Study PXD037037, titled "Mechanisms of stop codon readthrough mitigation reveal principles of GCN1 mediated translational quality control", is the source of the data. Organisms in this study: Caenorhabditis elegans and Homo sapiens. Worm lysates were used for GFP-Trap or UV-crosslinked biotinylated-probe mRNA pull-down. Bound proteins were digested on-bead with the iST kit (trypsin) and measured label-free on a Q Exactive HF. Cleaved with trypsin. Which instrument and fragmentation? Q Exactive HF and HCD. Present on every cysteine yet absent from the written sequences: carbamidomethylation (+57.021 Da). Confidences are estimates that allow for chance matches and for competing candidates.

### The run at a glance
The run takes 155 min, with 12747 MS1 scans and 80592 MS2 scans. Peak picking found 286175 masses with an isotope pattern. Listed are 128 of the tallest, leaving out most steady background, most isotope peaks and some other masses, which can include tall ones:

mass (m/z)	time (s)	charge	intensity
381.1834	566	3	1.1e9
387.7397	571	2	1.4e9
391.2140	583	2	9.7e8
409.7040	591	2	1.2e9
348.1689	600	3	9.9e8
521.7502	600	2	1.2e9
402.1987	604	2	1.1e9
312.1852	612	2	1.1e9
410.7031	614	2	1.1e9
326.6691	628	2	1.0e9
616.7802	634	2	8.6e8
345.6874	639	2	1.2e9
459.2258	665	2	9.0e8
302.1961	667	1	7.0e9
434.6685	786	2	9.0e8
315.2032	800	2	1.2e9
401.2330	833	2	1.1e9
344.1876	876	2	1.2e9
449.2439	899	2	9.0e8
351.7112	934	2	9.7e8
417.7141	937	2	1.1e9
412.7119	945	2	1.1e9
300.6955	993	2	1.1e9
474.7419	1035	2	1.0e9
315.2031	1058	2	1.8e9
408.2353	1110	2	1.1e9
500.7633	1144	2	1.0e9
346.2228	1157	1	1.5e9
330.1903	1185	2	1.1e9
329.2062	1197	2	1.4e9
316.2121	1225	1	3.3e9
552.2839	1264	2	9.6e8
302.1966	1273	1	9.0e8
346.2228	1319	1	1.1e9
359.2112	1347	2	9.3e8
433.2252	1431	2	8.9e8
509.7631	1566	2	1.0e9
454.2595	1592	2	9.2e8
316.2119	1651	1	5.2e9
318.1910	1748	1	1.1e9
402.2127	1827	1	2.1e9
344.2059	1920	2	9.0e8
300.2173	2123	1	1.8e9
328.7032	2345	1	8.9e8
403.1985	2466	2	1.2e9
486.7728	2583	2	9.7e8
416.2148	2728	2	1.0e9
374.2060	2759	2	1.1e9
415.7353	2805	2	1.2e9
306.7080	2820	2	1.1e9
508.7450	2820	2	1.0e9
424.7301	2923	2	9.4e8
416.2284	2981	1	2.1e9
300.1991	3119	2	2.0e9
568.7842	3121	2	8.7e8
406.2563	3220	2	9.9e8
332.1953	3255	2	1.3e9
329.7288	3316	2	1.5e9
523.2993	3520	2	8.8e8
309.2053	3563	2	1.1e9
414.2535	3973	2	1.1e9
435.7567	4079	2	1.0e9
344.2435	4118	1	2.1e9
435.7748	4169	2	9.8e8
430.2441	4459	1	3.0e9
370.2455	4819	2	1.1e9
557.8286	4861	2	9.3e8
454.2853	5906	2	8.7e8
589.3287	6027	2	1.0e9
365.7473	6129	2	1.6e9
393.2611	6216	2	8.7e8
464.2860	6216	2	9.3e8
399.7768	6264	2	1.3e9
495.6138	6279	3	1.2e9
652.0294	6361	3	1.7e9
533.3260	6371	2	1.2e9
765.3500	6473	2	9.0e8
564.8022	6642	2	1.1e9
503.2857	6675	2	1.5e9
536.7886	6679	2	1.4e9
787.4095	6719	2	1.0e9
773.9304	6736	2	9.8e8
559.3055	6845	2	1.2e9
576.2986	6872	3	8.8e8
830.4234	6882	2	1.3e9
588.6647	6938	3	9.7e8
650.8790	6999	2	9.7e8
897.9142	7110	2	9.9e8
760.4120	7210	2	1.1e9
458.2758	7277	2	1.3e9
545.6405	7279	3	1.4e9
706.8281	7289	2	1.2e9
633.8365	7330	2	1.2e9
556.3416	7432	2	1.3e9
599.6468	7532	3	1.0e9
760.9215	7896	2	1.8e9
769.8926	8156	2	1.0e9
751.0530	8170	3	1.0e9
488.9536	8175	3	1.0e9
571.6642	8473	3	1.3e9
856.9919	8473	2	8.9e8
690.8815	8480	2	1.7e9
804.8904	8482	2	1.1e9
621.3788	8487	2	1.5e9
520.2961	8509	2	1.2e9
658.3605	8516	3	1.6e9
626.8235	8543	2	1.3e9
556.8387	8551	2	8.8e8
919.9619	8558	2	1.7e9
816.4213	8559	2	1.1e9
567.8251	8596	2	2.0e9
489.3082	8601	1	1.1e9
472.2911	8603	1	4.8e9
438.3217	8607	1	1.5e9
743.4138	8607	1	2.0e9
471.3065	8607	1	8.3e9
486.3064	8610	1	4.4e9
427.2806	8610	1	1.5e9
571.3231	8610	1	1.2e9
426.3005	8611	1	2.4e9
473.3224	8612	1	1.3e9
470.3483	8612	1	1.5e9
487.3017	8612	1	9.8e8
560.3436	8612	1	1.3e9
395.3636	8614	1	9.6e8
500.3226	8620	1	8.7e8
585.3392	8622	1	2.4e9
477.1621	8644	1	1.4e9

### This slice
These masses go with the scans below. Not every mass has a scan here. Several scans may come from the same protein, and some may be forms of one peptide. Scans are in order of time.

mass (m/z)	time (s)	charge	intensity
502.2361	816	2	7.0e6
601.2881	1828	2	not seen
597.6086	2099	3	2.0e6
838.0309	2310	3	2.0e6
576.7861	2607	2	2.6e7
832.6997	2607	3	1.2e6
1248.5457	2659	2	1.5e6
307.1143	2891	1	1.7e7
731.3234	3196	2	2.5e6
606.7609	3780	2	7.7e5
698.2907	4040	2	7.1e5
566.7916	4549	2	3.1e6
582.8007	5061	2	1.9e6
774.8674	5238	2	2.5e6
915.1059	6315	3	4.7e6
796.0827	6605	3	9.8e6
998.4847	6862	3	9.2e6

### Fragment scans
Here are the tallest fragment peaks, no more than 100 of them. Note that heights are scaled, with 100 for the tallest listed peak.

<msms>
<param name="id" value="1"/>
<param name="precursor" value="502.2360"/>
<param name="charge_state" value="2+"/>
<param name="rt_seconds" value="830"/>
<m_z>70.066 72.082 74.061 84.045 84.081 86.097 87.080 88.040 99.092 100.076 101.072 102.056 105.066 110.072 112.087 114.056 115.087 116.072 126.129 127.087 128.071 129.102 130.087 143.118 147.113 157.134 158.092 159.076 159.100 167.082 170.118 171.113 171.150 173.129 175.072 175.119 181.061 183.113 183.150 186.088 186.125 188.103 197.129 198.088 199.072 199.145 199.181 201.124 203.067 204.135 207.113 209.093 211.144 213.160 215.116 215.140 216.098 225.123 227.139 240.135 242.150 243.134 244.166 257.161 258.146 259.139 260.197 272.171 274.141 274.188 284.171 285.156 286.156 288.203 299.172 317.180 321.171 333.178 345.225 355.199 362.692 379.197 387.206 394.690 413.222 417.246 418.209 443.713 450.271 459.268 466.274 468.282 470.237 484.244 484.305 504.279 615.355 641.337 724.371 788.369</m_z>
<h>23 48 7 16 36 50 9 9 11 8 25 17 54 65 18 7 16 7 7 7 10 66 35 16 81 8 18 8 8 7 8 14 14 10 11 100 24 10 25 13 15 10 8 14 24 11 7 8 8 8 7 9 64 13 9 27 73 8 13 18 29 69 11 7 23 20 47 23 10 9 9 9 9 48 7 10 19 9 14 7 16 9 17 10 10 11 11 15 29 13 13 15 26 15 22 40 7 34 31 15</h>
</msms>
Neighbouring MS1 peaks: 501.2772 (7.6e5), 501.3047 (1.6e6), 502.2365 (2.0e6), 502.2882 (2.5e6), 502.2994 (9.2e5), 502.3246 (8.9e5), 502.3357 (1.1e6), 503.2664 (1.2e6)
Labelled peaks: y1 +R = 175.12 | y2 +L = 288.20 | y3 +E = 417.25 | y4 +S = 504.28 | y5 +H = 641.34 | y5++ = 321.17 | y6 +M[Oxidation] = 788.37 | y6++ = 394.69 | b2 +SQ = 216.10 | y1-NH3 = 158.09 | y6-CH4SO = 724.37 | y6-CH4SO++ = 362.69 | b2-H2O = 198.09 | b2-NH3 = 199.07 | a2 = 188.10 | precursor-CH4SO++ = 470.24 | imm E-H2O = 84.05 | imm L/I = 86.10 | imm Q = 101.07 | imm E = 102.06 | imm H = 110.07 | imm R-NH3 = 112.09
Rank 1: SQM[Oxidation]HSELR - 0.99

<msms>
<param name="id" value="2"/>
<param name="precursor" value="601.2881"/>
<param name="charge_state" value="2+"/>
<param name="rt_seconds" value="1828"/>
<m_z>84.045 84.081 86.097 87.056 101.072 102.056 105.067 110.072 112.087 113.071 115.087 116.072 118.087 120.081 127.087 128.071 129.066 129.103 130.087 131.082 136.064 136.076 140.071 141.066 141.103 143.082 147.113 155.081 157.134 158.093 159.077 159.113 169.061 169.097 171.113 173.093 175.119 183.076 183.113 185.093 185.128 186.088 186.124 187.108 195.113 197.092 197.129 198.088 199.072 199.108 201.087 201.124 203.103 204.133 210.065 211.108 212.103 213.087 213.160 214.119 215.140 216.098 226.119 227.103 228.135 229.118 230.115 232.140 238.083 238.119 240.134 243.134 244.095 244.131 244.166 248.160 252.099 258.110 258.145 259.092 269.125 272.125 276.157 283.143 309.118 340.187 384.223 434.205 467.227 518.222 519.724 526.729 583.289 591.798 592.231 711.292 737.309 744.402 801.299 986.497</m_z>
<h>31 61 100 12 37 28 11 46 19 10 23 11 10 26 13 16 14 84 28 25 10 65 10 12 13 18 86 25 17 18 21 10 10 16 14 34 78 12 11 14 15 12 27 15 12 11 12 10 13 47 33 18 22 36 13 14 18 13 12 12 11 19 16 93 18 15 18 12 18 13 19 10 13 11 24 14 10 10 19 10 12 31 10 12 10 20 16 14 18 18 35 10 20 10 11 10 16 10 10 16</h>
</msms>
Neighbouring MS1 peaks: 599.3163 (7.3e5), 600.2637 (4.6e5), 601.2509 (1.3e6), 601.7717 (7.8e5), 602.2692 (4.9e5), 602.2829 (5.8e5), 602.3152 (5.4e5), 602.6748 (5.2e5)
Labelled peaks: no assignments
Rank 1: no reliable match

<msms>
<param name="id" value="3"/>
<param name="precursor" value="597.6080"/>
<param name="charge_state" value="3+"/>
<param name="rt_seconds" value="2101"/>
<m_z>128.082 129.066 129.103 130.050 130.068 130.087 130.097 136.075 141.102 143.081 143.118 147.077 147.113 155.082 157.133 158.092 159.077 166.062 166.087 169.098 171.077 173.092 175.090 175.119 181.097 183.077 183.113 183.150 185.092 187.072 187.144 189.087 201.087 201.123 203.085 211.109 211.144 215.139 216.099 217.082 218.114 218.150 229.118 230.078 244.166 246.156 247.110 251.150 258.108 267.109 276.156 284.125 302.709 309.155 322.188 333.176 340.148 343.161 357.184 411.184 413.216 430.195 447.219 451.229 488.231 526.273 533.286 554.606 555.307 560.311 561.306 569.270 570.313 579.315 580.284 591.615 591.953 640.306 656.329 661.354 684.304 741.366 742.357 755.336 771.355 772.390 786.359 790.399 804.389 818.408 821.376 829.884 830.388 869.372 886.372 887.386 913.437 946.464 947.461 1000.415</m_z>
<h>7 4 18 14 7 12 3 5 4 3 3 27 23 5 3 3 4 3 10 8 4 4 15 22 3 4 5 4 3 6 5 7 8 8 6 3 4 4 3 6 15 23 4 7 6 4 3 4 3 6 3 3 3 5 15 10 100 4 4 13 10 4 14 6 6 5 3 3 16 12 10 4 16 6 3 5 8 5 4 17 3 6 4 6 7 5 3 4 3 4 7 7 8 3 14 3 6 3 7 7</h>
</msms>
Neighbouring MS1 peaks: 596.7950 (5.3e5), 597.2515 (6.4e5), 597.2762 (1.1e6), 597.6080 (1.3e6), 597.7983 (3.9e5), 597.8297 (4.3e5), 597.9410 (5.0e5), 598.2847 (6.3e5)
Labelled peaks: y1 +K = 147.11 | y2 +A = 218.15 | y3 +D = 333.18 | y4 +N = 447.22 | y5 +I = 560.31 | y6 +T = 661.35 | y7 +E = 790.40 | y15++ = 829.88 | b2 +MA = 203.09 | b4 +ER = 488.23 | b6 +PA = 656.33 | b7 +D = 771.36 | b8 +D = 886.37 | b9 +N = 1000.42 | y1-H2O = 129.10 | y1-NH3 = 130.09 | y2-NH3 = 201.12 | y4-NH3 = 430.20 | y7-H2O = 772.39 | y15-NH3++ = 821.38 | a2 = 175.09 | internal PAD = 284.13 | internal IND = 343.16 | y15++ M+1 = 830.39
Rank 1: MAERPADDNETINDAK at M+1 - 0.99

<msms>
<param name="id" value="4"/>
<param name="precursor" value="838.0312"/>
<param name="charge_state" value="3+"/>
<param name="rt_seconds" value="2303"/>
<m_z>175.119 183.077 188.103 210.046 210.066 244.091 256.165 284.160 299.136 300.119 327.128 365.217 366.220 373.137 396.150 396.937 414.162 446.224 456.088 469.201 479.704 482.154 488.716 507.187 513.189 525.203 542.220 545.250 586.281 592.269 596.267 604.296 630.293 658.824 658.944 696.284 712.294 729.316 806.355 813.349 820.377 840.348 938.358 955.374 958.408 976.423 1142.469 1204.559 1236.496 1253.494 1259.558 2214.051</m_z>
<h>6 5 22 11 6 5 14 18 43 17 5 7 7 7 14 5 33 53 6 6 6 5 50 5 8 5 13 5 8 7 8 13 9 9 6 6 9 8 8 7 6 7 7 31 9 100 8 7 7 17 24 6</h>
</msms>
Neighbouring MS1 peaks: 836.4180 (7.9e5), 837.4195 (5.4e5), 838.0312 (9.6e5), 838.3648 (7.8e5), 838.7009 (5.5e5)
Labelled peaks: y4 = 446.22 | y6 +GT = 604.30 | y8 +SD = 806.36 | y10 +P[Oxidation]G = 976.42 | y10++ = 488.72 | y11++ +L = 545.25 | y13 +P[Oxidation]G = 1259.56 | y13++ = 630.29 | b5 = 414.16 | b8 +P[Oxidation]GQ = 712.29 | b11 +DGA = 955.37 | b14 +P[Oxidation]GQ = 1253.49 | y6-H2O = 586.28 | y10-H2O = 958.41 | y10-H2O++ = 479.70 | b5-H2O = 396.15 | b11-NH3 = 938.36 | b14-NH3 = 1236.50 | internal QD = 244.09 | internal P[Oxidation]GL = 284.16 | internal P[Oxidation]GQ = 299.14 | internal P[Oxidation]GE = 300.12 | internal P[Oxidation]GSD = 373.14 | internal P[Oxidation]GQP[Oxidation]G = 469.20 | internal P[Oxidation]GQDGA = 542.22
Rank 1: GGP[Oxidation]GEP[Oxidation]GQDGAP[Oxidation]GQP[Oxidation]GLP[Oxidation]GSDGTP[Oxidation]GEK - 0.35

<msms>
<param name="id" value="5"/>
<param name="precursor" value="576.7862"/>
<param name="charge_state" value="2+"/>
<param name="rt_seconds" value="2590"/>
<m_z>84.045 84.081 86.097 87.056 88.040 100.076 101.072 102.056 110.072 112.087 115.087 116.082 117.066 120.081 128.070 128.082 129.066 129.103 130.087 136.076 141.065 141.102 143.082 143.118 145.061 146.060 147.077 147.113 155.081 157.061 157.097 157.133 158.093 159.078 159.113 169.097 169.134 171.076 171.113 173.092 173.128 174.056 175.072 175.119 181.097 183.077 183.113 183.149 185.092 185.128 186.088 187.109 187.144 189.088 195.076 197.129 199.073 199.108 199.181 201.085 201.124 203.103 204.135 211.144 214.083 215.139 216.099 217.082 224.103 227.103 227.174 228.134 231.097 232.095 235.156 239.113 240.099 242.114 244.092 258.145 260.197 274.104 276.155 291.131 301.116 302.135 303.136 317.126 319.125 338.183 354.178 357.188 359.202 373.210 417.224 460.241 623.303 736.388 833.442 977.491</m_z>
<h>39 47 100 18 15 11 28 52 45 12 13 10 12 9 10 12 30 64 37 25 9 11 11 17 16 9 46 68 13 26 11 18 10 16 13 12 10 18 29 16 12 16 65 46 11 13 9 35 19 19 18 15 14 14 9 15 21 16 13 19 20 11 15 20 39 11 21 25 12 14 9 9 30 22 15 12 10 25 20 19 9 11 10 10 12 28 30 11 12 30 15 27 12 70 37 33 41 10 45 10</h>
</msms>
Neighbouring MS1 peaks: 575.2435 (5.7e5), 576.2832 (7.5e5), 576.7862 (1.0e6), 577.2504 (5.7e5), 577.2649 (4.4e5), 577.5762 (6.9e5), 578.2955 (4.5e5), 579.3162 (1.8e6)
Labelled peaks: no assignments
Rank 1: not identified

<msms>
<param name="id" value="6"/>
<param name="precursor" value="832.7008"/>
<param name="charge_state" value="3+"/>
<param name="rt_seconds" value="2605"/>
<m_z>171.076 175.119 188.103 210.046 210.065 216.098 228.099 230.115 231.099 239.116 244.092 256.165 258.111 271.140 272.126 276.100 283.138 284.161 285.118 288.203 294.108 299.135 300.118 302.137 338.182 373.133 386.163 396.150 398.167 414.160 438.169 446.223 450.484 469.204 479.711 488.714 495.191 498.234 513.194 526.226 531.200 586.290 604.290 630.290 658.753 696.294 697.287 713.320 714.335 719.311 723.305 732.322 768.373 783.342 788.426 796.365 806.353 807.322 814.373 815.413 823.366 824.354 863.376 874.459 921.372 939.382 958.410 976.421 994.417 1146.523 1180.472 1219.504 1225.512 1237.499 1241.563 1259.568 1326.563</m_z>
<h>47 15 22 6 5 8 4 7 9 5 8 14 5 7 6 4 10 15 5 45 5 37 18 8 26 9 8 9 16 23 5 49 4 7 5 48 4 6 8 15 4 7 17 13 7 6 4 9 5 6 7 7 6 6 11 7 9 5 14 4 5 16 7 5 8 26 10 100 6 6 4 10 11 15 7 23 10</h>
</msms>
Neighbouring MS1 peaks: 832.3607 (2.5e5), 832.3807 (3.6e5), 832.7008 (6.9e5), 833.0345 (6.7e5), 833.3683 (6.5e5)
Labelled peaks: y4 = 446.22 | y6 +GT = 604.29 | y7 +D = 719.31 | y8 +S = 806.35 | y9 +G = 863.38 | y10 +P[Oxidation] = 976.42 | y10++ = 488.71 | y12 +GL = 1146.52 | y13 +P[Oxidation] = 1259.57 | y13++ = 630.29 | b3 +GGP[Oxidation] = 228.10 | b4 +G = 285.12 | b5 +E = 414.16 | b8 +PGQ = 696.29 | b11 +DGA = 939.38 | b14 +P[Oxidation]GQ = 1237.50 | y6-H2O = 586.29 | y10-H2O = 958.41 | y10-H2O++ = 479.71 | y13-H2O = 1241.56 | b5-H2O = 396.15 | b11-H2O = 921.37 | b14-H2O = 1219.50 | a5 = 386.16 | internal GP[Oxidation] = 171.08 | internal QD-CO = 216.10 | internal QD = 244.09 | internal GTP[Oxidation] = 272.13 | internal PGQ = 283.14 | internal P[Oxidation]GL = 284.16 | internal P[Oxidation]GQ = 299.14 | internal P[Oxidation]GE = 300.12 | internal P[Oxidation]GSD = 373.13 | internal PGQD = 398.17 | internal P[Oxidation]GQP[Oxidation]G = 469.20 | internal PGQDGA = 526.23 | internal P[Oxidation]GSDGT = 531.20
Rank 1: GGP[Oxidation]GEPGQDGAP[Oxidation]GQP[Oxidation]GLP[Oxidation]GSDGTP[Oxidation]GEK - 0.70

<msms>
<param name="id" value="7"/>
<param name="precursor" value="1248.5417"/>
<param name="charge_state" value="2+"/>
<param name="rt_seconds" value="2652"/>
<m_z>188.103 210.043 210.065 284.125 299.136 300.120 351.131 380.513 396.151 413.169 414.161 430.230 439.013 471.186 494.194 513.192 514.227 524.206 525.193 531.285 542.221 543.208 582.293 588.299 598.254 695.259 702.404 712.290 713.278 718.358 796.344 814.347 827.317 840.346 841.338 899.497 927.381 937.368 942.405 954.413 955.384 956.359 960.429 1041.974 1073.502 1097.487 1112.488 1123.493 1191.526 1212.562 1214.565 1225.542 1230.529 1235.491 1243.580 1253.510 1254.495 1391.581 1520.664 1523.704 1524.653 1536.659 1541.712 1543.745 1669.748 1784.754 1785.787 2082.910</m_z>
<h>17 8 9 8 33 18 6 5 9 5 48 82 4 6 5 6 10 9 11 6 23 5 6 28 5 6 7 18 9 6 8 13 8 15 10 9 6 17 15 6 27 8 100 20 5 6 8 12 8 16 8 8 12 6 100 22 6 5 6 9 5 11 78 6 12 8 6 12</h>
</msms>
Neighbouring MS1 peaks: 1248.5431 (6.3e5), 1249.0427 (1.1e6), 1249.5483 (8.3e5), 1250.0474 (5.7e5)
Labelled peaks: y4 = 430.23 | y5 +T = 531.29 | y6 +G = 588.30 | y10 = 960.43 | y11 +L = 1073.50 | y13 +P[Oxidation]G = 1243.58 | y16 +P[Oxidation]GQ = 1541.71 | y18 +GA = 1669.75 | y22 = 2082.91 | y22++ = 1041.97 | y25++ +P[Oxidation]GE = 1191.53 | b5 = 414.16 | b8 +P[Oxidation]GQ = 712.29 | b9 +D = 827.32 | b11 +GA = 955.38 | b14 +P[Oxidation]GQ = 1253.51 | b17 +P[Oxidation]GL = 1536.66 | y10-H2O = 942.41 | y16-H2O = 1523.70 | y23-H2O++ = 1097.49 | b5-H2O = 396.15 | b8-NH3 = 695.26 | b11-H2O = 937.37 | b14-H2O = 1235.49 | a11 = 927.38 | internal PGE = 284.13 | internal P[Oxidation]GQ = 299.14 | internal P[Oxidation]GE = 300.12 | internal P[Oxidation]GEP[Oxidation] = 413.17 | internal P[Oxidation]GQDG = 471.19 | internal P[Oxidation]GQDGA = 542.22
Rank 1: GGP[Oxidation]GEP[Oxidation]GQDGAP[Oxidation]GQP[Oxidation]GLP[Oxidation]GSDGTPGEK - 0.35

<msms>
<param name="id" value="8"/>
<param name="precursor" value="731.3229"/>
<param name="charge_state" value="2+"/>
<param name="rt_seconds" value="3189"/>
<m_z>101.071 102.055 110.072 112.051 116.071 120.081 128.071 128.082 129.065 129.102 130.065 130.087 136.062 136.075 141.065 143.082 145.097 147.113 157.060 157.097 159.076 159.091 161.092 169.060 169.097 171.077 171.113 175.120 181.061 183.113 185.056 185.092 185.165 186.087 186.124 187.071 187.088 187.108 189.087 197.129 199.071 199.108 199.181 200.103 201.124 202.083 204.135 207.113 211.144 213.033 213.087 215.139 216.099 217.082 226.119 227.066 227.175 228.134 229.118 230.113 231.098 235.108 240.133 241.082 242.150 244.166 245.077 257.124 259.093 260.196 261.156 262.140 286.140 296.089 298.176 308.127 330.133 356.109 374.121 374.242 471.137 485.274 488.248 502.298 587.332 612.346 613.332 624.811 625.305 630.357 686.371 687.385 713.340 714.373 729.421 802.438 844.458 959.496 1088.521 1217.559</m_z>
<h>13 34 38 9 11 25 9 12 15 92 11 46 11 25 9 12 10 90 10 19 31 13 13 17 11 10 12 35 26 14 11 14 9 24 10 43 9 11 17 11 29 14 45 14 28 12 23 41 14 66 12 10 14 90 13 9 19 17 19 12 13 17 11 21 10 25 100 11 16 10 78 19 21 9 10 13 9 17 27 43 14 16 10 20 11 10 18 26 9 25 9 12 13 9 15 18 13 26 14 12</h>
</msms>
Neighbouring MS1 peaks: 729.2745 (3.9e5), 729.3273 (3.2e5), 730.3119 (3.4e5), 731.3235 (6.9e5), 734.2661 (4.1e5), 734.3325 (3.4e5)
Labelled peaks: y1 +K = 147.11 | y2 +G = 204.14 | y3 +G = 261.16 | y4 +L = 374.24 | y5 +Q = 502.30 | y6 +Q = 630.36 | y7 +V = 729.42 | y8 +D = 844.46 | y10 +ED = 1088.52 | y11 +E = 1217.56 | b2 +DE = 245.08 | b3 +E = 374.12 | y1-H2O = 129.10 | y1-NH3 = 130.09 | y2-H2O = 186.12 | y2-NH3 = 187.11 | y5-NH3 = 485.27 | y6-NH3 = 613.33 | b2-H2O = 227.07 | b3-H2O = 356.11 | a2 = 217.08 | internal LGG = 228.13 | imm Q = 101.07 | imm E = 102.06
Rank 1: DEEEDDVQQLGGK - 0.99

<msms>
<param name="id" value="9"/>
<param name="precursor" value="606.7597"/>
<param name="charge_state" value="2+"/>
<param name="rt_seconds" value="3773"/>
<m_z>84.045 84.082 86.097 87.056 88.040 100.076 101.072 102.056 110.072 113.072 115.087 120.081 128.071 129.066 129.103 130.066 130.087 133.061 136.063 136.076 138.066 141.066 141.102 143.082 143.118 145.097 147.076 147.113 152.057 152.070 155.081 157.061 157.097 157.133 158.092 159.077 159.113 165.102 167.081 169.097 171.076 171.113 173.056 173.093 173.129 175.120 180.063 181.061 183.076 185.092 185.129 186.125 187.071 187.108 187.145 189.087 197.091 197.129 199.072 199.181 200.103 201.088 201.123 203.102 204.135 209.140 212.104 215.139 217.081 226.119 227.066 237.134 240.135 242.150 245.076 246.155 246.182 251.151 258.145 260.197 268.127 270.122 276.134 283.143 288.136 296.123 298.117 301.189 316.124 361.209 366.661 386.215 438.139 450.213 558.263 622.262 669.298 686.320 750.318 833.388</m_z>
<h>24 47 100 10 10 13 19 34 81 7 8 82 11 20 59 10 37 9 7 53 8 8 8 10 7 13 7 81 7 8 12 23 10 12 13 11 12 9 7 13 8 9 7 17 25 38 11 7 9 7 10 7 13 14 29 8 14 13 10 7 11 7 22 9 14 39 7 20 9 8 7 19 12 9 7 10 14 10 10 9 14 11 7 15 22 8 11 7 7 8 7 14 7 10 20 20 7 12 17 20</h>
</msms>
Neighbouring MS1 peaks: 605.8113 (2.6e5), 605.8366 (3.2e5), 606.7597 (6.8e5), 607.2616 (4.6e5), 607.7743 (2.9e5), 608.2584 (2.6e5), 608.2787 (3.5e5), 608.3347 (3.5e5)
Labelled peaks: y1 +R = 175.12 | y2 +A = 246.16 | y4 +GM[Oxidation] = 450.21 | y6 +GD = 622.26 | y7 +Q = 750.32 | b2 +EW = 316.12 | y1-NH3 = 158.09 | y4-CH4SO = 386.22 | y6-CH4SO = 558.26 | y7-CH4SO = 686.32 | y7-H2O++ = 366.66 | y8-CH4SO = 833.39 | b2-H2O = 298.12 | a1 = 102.06 | a2 = 288.14 | imm E-H2O = 84.05 | imm D = 88.04 | imm Q = 101.07 | imm F = 120.08
Rank 1: EWFQGDGM[Oxidation]AR - 0.70

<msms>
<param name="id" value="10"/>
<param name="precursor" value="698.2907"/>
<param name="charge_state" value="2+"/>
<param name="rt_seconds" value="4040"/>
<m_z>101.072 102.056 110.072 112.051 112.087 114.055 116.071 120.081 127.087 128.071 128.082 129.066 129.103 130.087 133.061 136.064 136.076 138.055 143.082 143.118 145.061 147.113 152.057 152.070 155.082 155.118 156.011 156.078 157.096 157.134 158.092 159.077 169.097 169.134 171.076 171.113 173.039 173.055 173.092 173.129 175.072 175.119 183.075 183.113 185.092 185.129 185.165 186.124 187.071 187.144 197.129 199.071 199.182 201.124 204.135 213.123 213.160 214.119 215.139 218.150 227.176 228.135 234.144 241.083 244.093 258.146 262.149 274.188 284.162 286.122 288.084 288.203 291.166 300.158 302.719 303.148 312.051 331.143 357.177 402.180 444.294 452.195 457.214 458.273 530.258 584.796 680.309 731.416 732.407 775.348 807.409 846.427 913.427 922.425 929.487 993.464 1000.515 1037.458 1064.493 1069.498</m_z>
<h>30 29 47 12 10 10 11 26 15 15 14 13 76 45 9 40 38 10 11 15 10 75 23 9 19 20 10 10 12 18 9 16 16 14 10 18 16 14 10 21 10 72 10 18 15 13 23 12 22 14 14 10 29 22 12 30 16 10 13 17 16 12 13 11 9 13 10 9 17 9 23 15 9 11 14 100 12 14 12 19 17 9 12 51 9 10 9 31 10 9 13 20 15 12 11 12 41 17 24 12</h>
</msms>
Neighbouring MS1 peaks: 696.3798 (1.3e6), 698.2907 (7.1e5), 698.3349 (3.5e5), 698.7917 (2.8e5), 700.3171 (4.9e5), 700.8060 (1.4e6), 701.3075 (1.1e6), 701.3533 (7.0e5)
Labelled peaks: y1 +R = 175.12 | y2 +S = 262.15 | y4 +PV = 458.27 | y7 +SFD = 807.41 | y8 +D = 922.43 | y9 +D = 1037.46 | b2 +GD = 173.06 | b3 +D = 288.08 | y1-NH3 = 158.09 | a2 = 145.06 | imm R-NH3 = 112.09 | imm F = 120.08
Rank 1: GDDADDSFDPVSR - 0.90

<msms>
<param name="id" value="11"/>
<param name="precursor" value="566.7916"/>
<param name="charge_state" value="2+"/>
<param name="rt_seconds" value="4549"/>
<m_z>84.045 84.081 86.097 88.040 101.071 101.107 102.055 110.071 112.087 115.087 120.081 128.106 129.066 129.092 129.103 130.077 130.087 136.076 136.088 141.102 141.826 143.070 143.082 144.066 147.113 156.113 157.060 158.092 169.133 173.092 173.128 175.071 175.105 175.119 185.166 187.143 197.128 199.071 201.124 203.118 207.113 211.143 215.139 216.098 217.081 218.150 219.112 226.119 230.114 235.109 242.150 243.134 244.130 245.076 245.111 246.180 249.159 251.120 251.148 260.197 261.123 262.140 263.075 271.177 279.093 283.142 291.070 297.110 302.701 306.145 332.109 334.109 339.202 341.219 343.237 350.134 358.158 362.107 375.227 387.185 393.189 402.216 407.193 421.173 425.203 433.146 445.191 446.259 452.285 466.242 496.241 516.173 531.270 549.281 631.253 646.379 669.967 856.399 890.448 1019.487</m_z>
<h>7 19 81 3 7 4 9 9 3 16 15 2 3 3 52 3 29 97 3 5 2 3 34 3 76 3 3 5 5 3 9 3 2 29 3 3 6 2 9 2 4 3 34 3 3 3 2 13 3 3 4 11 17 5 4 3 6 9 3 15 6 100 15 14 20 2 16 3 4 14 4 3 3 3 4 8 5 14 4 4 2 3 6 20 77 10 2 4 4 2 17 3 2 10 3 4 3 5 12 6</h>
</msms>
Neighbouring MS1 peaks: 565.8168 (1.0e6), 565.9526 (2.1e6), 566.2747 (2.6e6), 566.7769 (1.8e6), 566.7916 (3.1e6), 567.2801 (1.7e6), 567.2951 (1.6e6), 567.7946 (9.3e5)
Labelled peaks: y1 +K = 147.11 | y2 +I = 260.20 | y3 +D = 375.23 | y4 +A = 446.26 | y6 +SL = 646.38 | y8 +DE = 890.45 | y9 +E = 1019.49 | b2 +LE = 243.13 | b3 +D = 358.16 | y1-H2O = 129.10 | y1-NH3 = 130.09 | a2 = 215.14 | internal DES = 332.11 | internal SLAD = 387.19 | internal DESL = 445.19 | imm E-H2O = 84.05 | imm K-NH3 = 84.08 | imm L/I = 86.10 | imm D = 88.04 | imm K = 101.11 | imm E = 102.06
Rank 1: LEDESLADIK - 0.99

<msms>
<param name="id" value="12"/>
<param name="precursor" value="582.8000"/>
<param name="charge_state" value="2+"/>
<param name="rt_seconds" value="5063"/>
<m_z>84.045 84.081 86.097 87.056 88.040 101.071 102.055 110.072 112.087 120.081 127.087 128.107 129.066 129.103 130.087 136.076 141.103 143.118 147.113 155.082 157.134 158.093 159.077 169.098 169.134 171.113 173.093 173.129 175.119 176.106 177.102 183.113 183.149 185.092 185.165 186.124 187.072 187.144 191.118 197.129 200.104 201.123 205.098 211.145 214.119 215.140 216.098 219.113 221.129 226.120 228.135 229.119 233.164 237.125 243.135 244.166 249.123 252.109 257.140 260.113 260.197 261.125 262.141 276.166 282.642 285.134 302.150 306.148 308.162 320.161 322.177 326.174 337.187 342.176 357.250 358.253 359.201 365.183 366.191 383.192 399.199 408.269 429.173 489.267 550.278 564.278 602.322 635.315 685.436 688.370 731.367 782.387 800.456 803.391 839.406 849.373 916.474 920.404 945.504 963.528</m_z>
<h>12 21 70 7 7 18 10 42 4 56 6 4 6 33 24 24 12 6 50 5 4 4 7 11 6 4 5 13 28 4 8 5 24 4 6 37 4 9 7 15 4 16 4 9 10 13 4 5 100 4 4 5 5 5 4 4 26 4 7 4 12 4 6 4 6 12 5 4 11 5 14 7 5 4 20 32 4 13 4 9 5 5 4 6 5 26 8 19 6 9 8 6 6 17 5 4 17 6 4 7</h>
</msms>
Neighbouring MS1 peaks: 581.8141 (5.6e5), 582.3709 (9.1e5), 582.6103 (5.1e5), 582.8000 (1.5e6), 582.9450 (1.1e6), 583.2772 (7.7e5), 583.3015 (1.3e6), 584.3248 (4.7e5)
Labelled peaks: y1 +K = 147.11 | y2 +L = 260.20 | y4 +ND = 489.27 | y6 +AQ = 688.37 | y7 +D = 803.39 | y8 +L = 916.47 | b2 +TF = 249.12 | y1-H2O = 129.10 | y1-NH3 = 130.09 | a2 = 221.13 | internal DAQN = 429.17 | imm Q-NH3 = 84.05 | imm K-NH3 = 84.08 | imm L/I = 86.10 | imm N = 87.06 | imm D = 88.04 | imm Q = 101.07 | imm F = 120.08
Rank 1: TFLDAQNDLK - 0.99

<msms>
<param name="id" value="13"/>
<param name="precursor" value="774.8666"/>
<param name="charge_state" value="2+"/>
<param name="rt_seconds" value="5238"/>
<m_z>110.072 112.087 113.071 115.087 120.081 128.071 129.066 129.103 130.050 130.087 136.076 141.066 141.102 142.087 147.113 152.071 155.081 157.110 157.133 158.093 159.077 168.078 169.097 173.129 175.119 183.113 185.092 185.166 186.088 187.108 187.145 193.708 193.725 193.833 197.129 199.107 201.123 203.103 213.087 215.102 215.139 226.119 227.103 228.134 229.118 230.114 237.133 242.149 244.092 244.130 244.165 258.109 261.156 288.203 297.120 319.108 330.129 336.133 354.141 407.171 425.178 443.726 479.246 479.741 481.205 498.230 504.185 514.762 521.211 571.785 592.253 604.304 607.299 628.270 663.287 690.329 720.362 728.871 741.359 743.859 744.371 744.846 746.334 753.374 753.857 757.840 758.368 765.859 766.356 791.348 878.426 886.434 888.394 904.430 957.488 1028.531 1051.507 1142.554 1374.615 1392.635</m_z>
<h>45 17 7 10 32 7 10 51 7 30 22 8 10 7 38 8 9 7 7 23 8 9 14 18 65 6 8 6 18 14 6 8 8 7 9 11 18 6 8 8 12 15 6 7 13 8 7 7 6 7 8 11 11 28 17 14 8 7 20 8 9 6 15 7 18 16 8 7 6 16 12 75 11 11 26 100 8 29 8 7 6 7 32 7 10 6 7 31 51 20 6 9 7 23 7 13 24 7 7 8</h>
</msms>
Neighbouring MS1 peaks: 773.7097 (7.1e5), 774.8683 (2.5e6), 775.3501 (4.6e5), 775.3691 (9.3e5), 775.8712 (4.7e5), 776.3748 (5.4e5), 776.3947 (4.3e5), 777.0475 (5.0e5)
Labelled peaks: no assignments
Rank 1: no peptide assigned

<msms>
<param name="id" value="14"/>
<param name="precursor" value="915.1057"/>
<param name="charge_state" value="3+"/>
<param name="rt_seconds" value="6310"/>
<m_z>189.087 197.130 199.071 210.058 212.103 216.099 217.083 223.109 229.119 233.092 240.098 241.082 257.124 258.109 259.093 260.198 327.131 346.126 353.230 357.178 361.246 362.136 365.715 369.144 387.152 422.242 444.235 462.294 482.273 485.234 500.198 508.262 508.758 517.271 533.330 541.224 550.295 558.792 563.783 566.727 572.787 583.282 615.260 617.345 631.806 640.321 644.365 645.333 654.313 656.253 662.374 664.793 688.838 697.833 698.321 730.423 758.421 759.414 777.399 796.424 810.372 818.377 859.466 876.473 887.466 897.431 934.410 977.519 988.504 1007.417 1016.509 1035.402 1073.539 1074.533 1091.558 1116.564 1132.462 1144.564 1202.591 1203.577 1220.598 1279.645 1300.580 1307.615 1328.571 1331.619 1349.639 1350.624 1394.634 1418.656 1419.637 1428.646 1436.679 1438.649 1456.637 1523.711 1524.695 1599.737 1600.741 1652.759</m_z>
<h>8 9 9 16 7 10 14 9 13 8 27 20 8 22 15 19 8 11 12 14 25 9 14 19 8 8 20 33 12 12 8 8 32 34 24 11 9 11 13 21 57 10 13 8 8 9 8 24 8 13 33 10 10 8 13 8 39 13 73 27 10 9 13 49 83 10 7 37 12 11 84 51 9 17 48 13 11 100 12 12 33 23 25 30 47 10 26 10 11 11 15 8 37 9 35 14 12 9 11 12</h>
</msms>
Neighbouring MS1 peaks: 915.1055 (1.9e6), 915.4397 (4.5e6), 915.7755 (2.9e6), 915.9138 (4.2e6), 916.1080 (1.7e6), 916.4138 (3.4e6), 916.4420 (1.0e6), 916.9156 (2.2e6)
Labelled peaks: y2 +LK = 260.20 | y3 +T = 361.25 | y4 +T = 462.29 | y5 +A = 533.33 | y6 +E = 662.37 | y7 +D = 777.40 | y8 +V = 876.47 | y9 +T = 977.52 | y10 +N = 1091.56 | y11 +E = 1220.60 | y12 +E = 1349.64 | y13 +S = 1436.68 | y14 +Y = 1599.74 | b2 +PV = 197.13 | b3 +R = 353.23 | b4 +E = 482.27 | b5 +Y = 645.33 | b6 +L = 758.42 | b7 +E = 887.47 | b7++ = 444.24 | b8 +E = 1016.51 | b8++ = 508.76 | b9 +Q = 1144.56 | b9++ = 572.79 | b10 +Y = 1307.62 | b10++ = 654.31 | b11++ +S = 697.83 | b12 +E = 1523.71 | b13 +E = 1652.76 | b15++ +NT = 934.41 | y6-H2O = 644.37 | y10-H2O = 1073.54 | y10-NH3 = 1074.53 | y11-H2O = 1202.59 | y11-NH3 = 1203.58 | y12-H2O = 1331.62 | y13-H2O = 1418.66 | y13-NH3 = 1419.64 | b9-H2O++ = 563.78 | b11-H2O++ = 688.84 | a5 = 617.35 | a6 = 730.42 | a7 = 859.47 | a9 = 1116.56 | internal SE-CO = 189.09 | internal SE-H2O = 199.07 | internal NT = 216.10 | internal SE = 217.08 | internal EQ-H2O = 240.10 | internal EE-H2O = 241.08 | internal EQ = 258.11 | internal EE = 259.09 | internal SEE = 346.13 | internal EEQ-H2O = 369.14 | internal EEQ = 387.15 | y14 M+1 = 1600.74
Rank 1: PVREYLEEQYSEENTVDEATTLK - 0.99

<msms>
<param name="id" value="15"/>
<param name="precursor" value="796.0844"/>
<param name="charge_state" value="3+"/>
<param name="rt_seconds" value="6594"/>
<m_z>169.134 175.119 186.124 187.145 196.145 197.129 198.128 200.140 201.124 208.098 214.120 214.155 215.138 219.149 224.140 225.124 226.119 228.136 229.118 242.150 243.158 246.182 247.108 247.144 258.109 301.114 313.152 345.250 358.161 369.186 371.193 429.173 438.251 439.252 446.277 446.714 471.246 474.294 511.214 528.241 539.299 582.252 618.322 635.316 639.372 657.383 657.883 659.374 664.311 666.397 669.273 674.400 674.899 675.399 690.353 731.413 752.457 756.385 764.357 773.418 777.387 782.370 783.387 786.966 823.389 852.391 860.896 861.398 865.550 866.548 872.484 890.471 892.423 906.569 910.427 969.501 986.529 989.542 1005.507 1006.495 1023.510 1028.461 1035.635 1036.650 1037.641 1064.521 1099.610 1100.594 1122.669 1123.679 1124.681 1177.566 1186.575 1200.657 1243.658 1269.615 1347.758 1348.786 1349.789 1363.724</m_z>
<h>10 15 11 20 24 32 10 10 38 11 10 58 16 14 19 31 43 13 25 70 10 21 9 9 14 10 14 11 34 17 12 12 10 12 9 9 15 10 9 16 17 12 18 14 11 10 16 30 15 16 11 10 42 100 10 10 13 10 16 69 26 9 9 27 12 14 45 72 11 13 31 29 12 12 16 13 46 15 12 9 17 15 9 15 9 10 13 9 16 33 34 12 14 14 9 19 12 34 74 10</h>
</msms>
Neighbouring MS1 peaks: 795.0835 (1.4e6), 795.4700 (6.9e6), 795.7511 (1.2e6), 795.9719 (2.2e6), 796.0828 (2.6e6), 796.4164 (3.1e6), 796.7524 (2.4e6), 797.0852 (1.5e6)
Labelled peaks: y2 +VK = 246.18 | y3 +V = 345.25 | y4 +E = 474.29 | y6 +GQ = 659.37 | y7 +N = 773.42 | y8 +V = 872.48 | y9 +N = 986.53 | y10 +L = 1099.61 | y11 +T = 1200.66 | y12 +Y = 1363.72 | b2 +LQ = 242.15 | b3 +E = 371.19 | b7 = 823.39 | b8 +S = 910.43 | b9 +I = 1023.51 | b10 +Y = 1186.58 | y7-NH3 = 756.39 | y9-NH3 = 969.50 | b2-H2O = 224.14 | b2-NH3 = 225.12 | b8-H2O = 892.42 | b8-H2O++ = 446.71 | b9-H2O = 1005.51 | b9-NH3 = 1006.50 | b11-H2O = 1269.62 | b11-H2O++ = 635.32 | a2 = 214.16 | internal NGQE = 429.17
Rank 1: LQESEVHSIYTLNVNGQEVVK - 0.99

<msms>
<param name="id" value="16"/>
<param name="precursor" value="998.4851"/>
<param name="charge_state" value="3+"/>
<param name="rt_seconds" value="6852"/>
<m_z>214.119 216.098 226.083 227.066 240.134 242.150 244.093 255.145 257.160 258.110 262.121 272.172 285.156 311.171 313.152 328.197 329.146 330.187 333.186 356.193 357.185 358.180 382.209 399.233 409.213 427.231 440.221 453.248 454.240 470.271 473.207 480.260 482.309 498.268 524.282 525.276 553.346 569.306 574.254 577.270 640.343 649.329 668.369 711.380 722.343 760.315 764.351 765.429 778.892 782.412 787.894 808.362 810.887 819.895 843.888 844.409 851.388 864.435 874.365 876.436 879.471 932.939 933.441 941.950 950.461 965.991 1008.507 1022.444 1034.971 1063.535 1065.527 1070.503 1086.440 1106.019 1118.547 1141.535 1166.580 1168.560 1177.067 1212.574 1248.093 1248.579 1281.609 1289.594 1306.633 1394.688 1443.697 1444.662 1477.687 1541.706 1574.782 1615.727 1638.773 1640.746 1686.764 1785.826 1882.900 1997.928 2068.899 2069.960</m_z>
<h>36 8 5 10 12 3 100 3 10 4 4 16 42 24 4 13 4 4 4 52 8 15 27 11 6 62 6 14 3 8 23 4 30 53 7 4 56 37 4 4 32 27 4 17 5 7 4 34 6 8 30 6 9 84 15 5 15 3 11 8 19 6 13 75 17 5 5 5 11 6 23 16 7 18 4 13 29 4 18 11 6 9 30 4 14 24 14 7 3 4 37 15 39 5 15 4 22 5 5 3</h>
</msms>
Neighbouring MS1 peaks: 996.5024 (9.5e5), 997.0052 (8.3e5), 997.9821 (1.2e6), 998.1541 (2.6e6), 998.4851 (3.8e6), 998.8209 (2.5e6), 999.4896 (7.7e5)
Labelled peaks: y3 +ASR = 333.19 | y6 +STQ = 649.33 | y7 +D = 764.35 | y8 +S = 851.39 | y9 +V = 950.46 | y10 +I = 1063.54 | y12 +EN = 1306.63 | y13 +H = 1443.70 | y13++ = 722.34 | y15 +GD = 1615.73 | y15++ = 808.36 | y16 +A = 1686.76 | y16++ = 843.89 | y17 +V = 1785.83 | y18 +P = 1882.90 | y18++ = 941.95 | y19 +D = 1997.93 | y20++ +A = 1034.97 | y21++ +A = 1070.50 | y22++ +A = 1106.02 | y23++ +A = 1141.54 | y24++ +A = 1177.07 | y25++ +A = 1212.57 | y26++ +A = 1248.09 | b3 +AAA = 214.12 | b4 +A = 285.16 | b5 +A = 356.19 | b6 +A = 427.23 | b7 +A = 498.27 | b8 +A = 569.31 | b9 +A = 640.34 | b10 +A = 711.38 | b11 +A = 782.41 | y9-NH3 = 933.44 | y12-NH3 = 1289.59 | y14-NH3 = 1541.71 | y18-H2O++ = 932.94 | y24-NH3++ = 1168.56 | b6-H2O = 409.21 | b7-H2O = 480.26 | a4 = 257.16 | a5 = 328.20 | a6 = 399.23 | a7 = 470.27 | internal EN-CO = 216.10 | internal EN-H2O = 226.08 | internal EN = 244.09 | internal AAD = 258.11 | internal AAAD = 329.15 | internal PVAGDH = 577.27
Rank 1: AAAAAAAAAAAAAADPVAGDHENIVSDSTQASR at M+1 - 0.99

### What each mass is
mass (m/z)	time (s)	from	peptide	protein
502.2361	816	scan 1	SQM[Oxidation]HSELR	col-122
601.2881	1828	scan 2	unassigned	-
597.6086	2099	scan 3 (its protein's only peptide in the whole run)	MAERPADDNETINDAK at M+1	Uncharacterized protein (Q8MXU0) (rests on one peptide)
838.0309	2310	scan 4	GGP[Oxidation]GEP[Oxidation]GQDGAP[Oxidation]GQP[Oxidation]GLP[Oxidation]GSDGTP[Oxidation]GEK (only a guess)	col-122, if the peptide is right
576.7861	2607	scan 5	unassigned	-
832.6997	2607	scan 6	GGP[Oxidation]GEPGQDGAP[Oxidation]GQP[Oxidation]GLP[Oxidation]GSDGTP[Oxidation]GEK (uncertain)	col-122, if the peptide is right
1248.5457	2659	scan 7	GGP[Oxidation]GEP[Oxidation]GQDGAP[Oxidation]GQP[Oxidation]GLP[Oxidation]GSDGTPGEK (only a guess)	col-122, if the peptide is right
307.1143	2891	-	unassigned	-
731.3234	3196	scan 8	DEEEDDVQQLGGK	ddx-27
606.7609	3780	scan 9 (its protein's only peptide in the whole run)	EWFQGDGM[Oxidation]AR (uncertain)	msp-77, if the peptide is right (rests on one peptide)
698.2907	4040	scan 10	GDDADDSFDPVSR	srrt-1
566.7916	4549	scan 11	LEDESLADIK	srrt-1
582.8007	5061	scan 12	TFLDAQNDLK	C06H2.2
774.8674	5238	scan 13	unassigned	-
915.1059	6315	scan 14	PVREYLEEQYSEENTVDEATTLK	pas-4
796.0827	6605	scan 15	LQESEVHSIYTLNVNGQEVVK	vit-3
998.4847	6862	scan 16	AAAAAAAAAAAAAADPVAGDHENIVSDSTQASR at M+1	RRM domain-containing protein (H2L0A8)

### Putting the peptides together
- Scans 10 and 11: 2 peptides of Serrate RNA effector molecule homolog (srrt-1, Q966L5). These scans cover residues 53-65 and 208-217 of its 712 residues.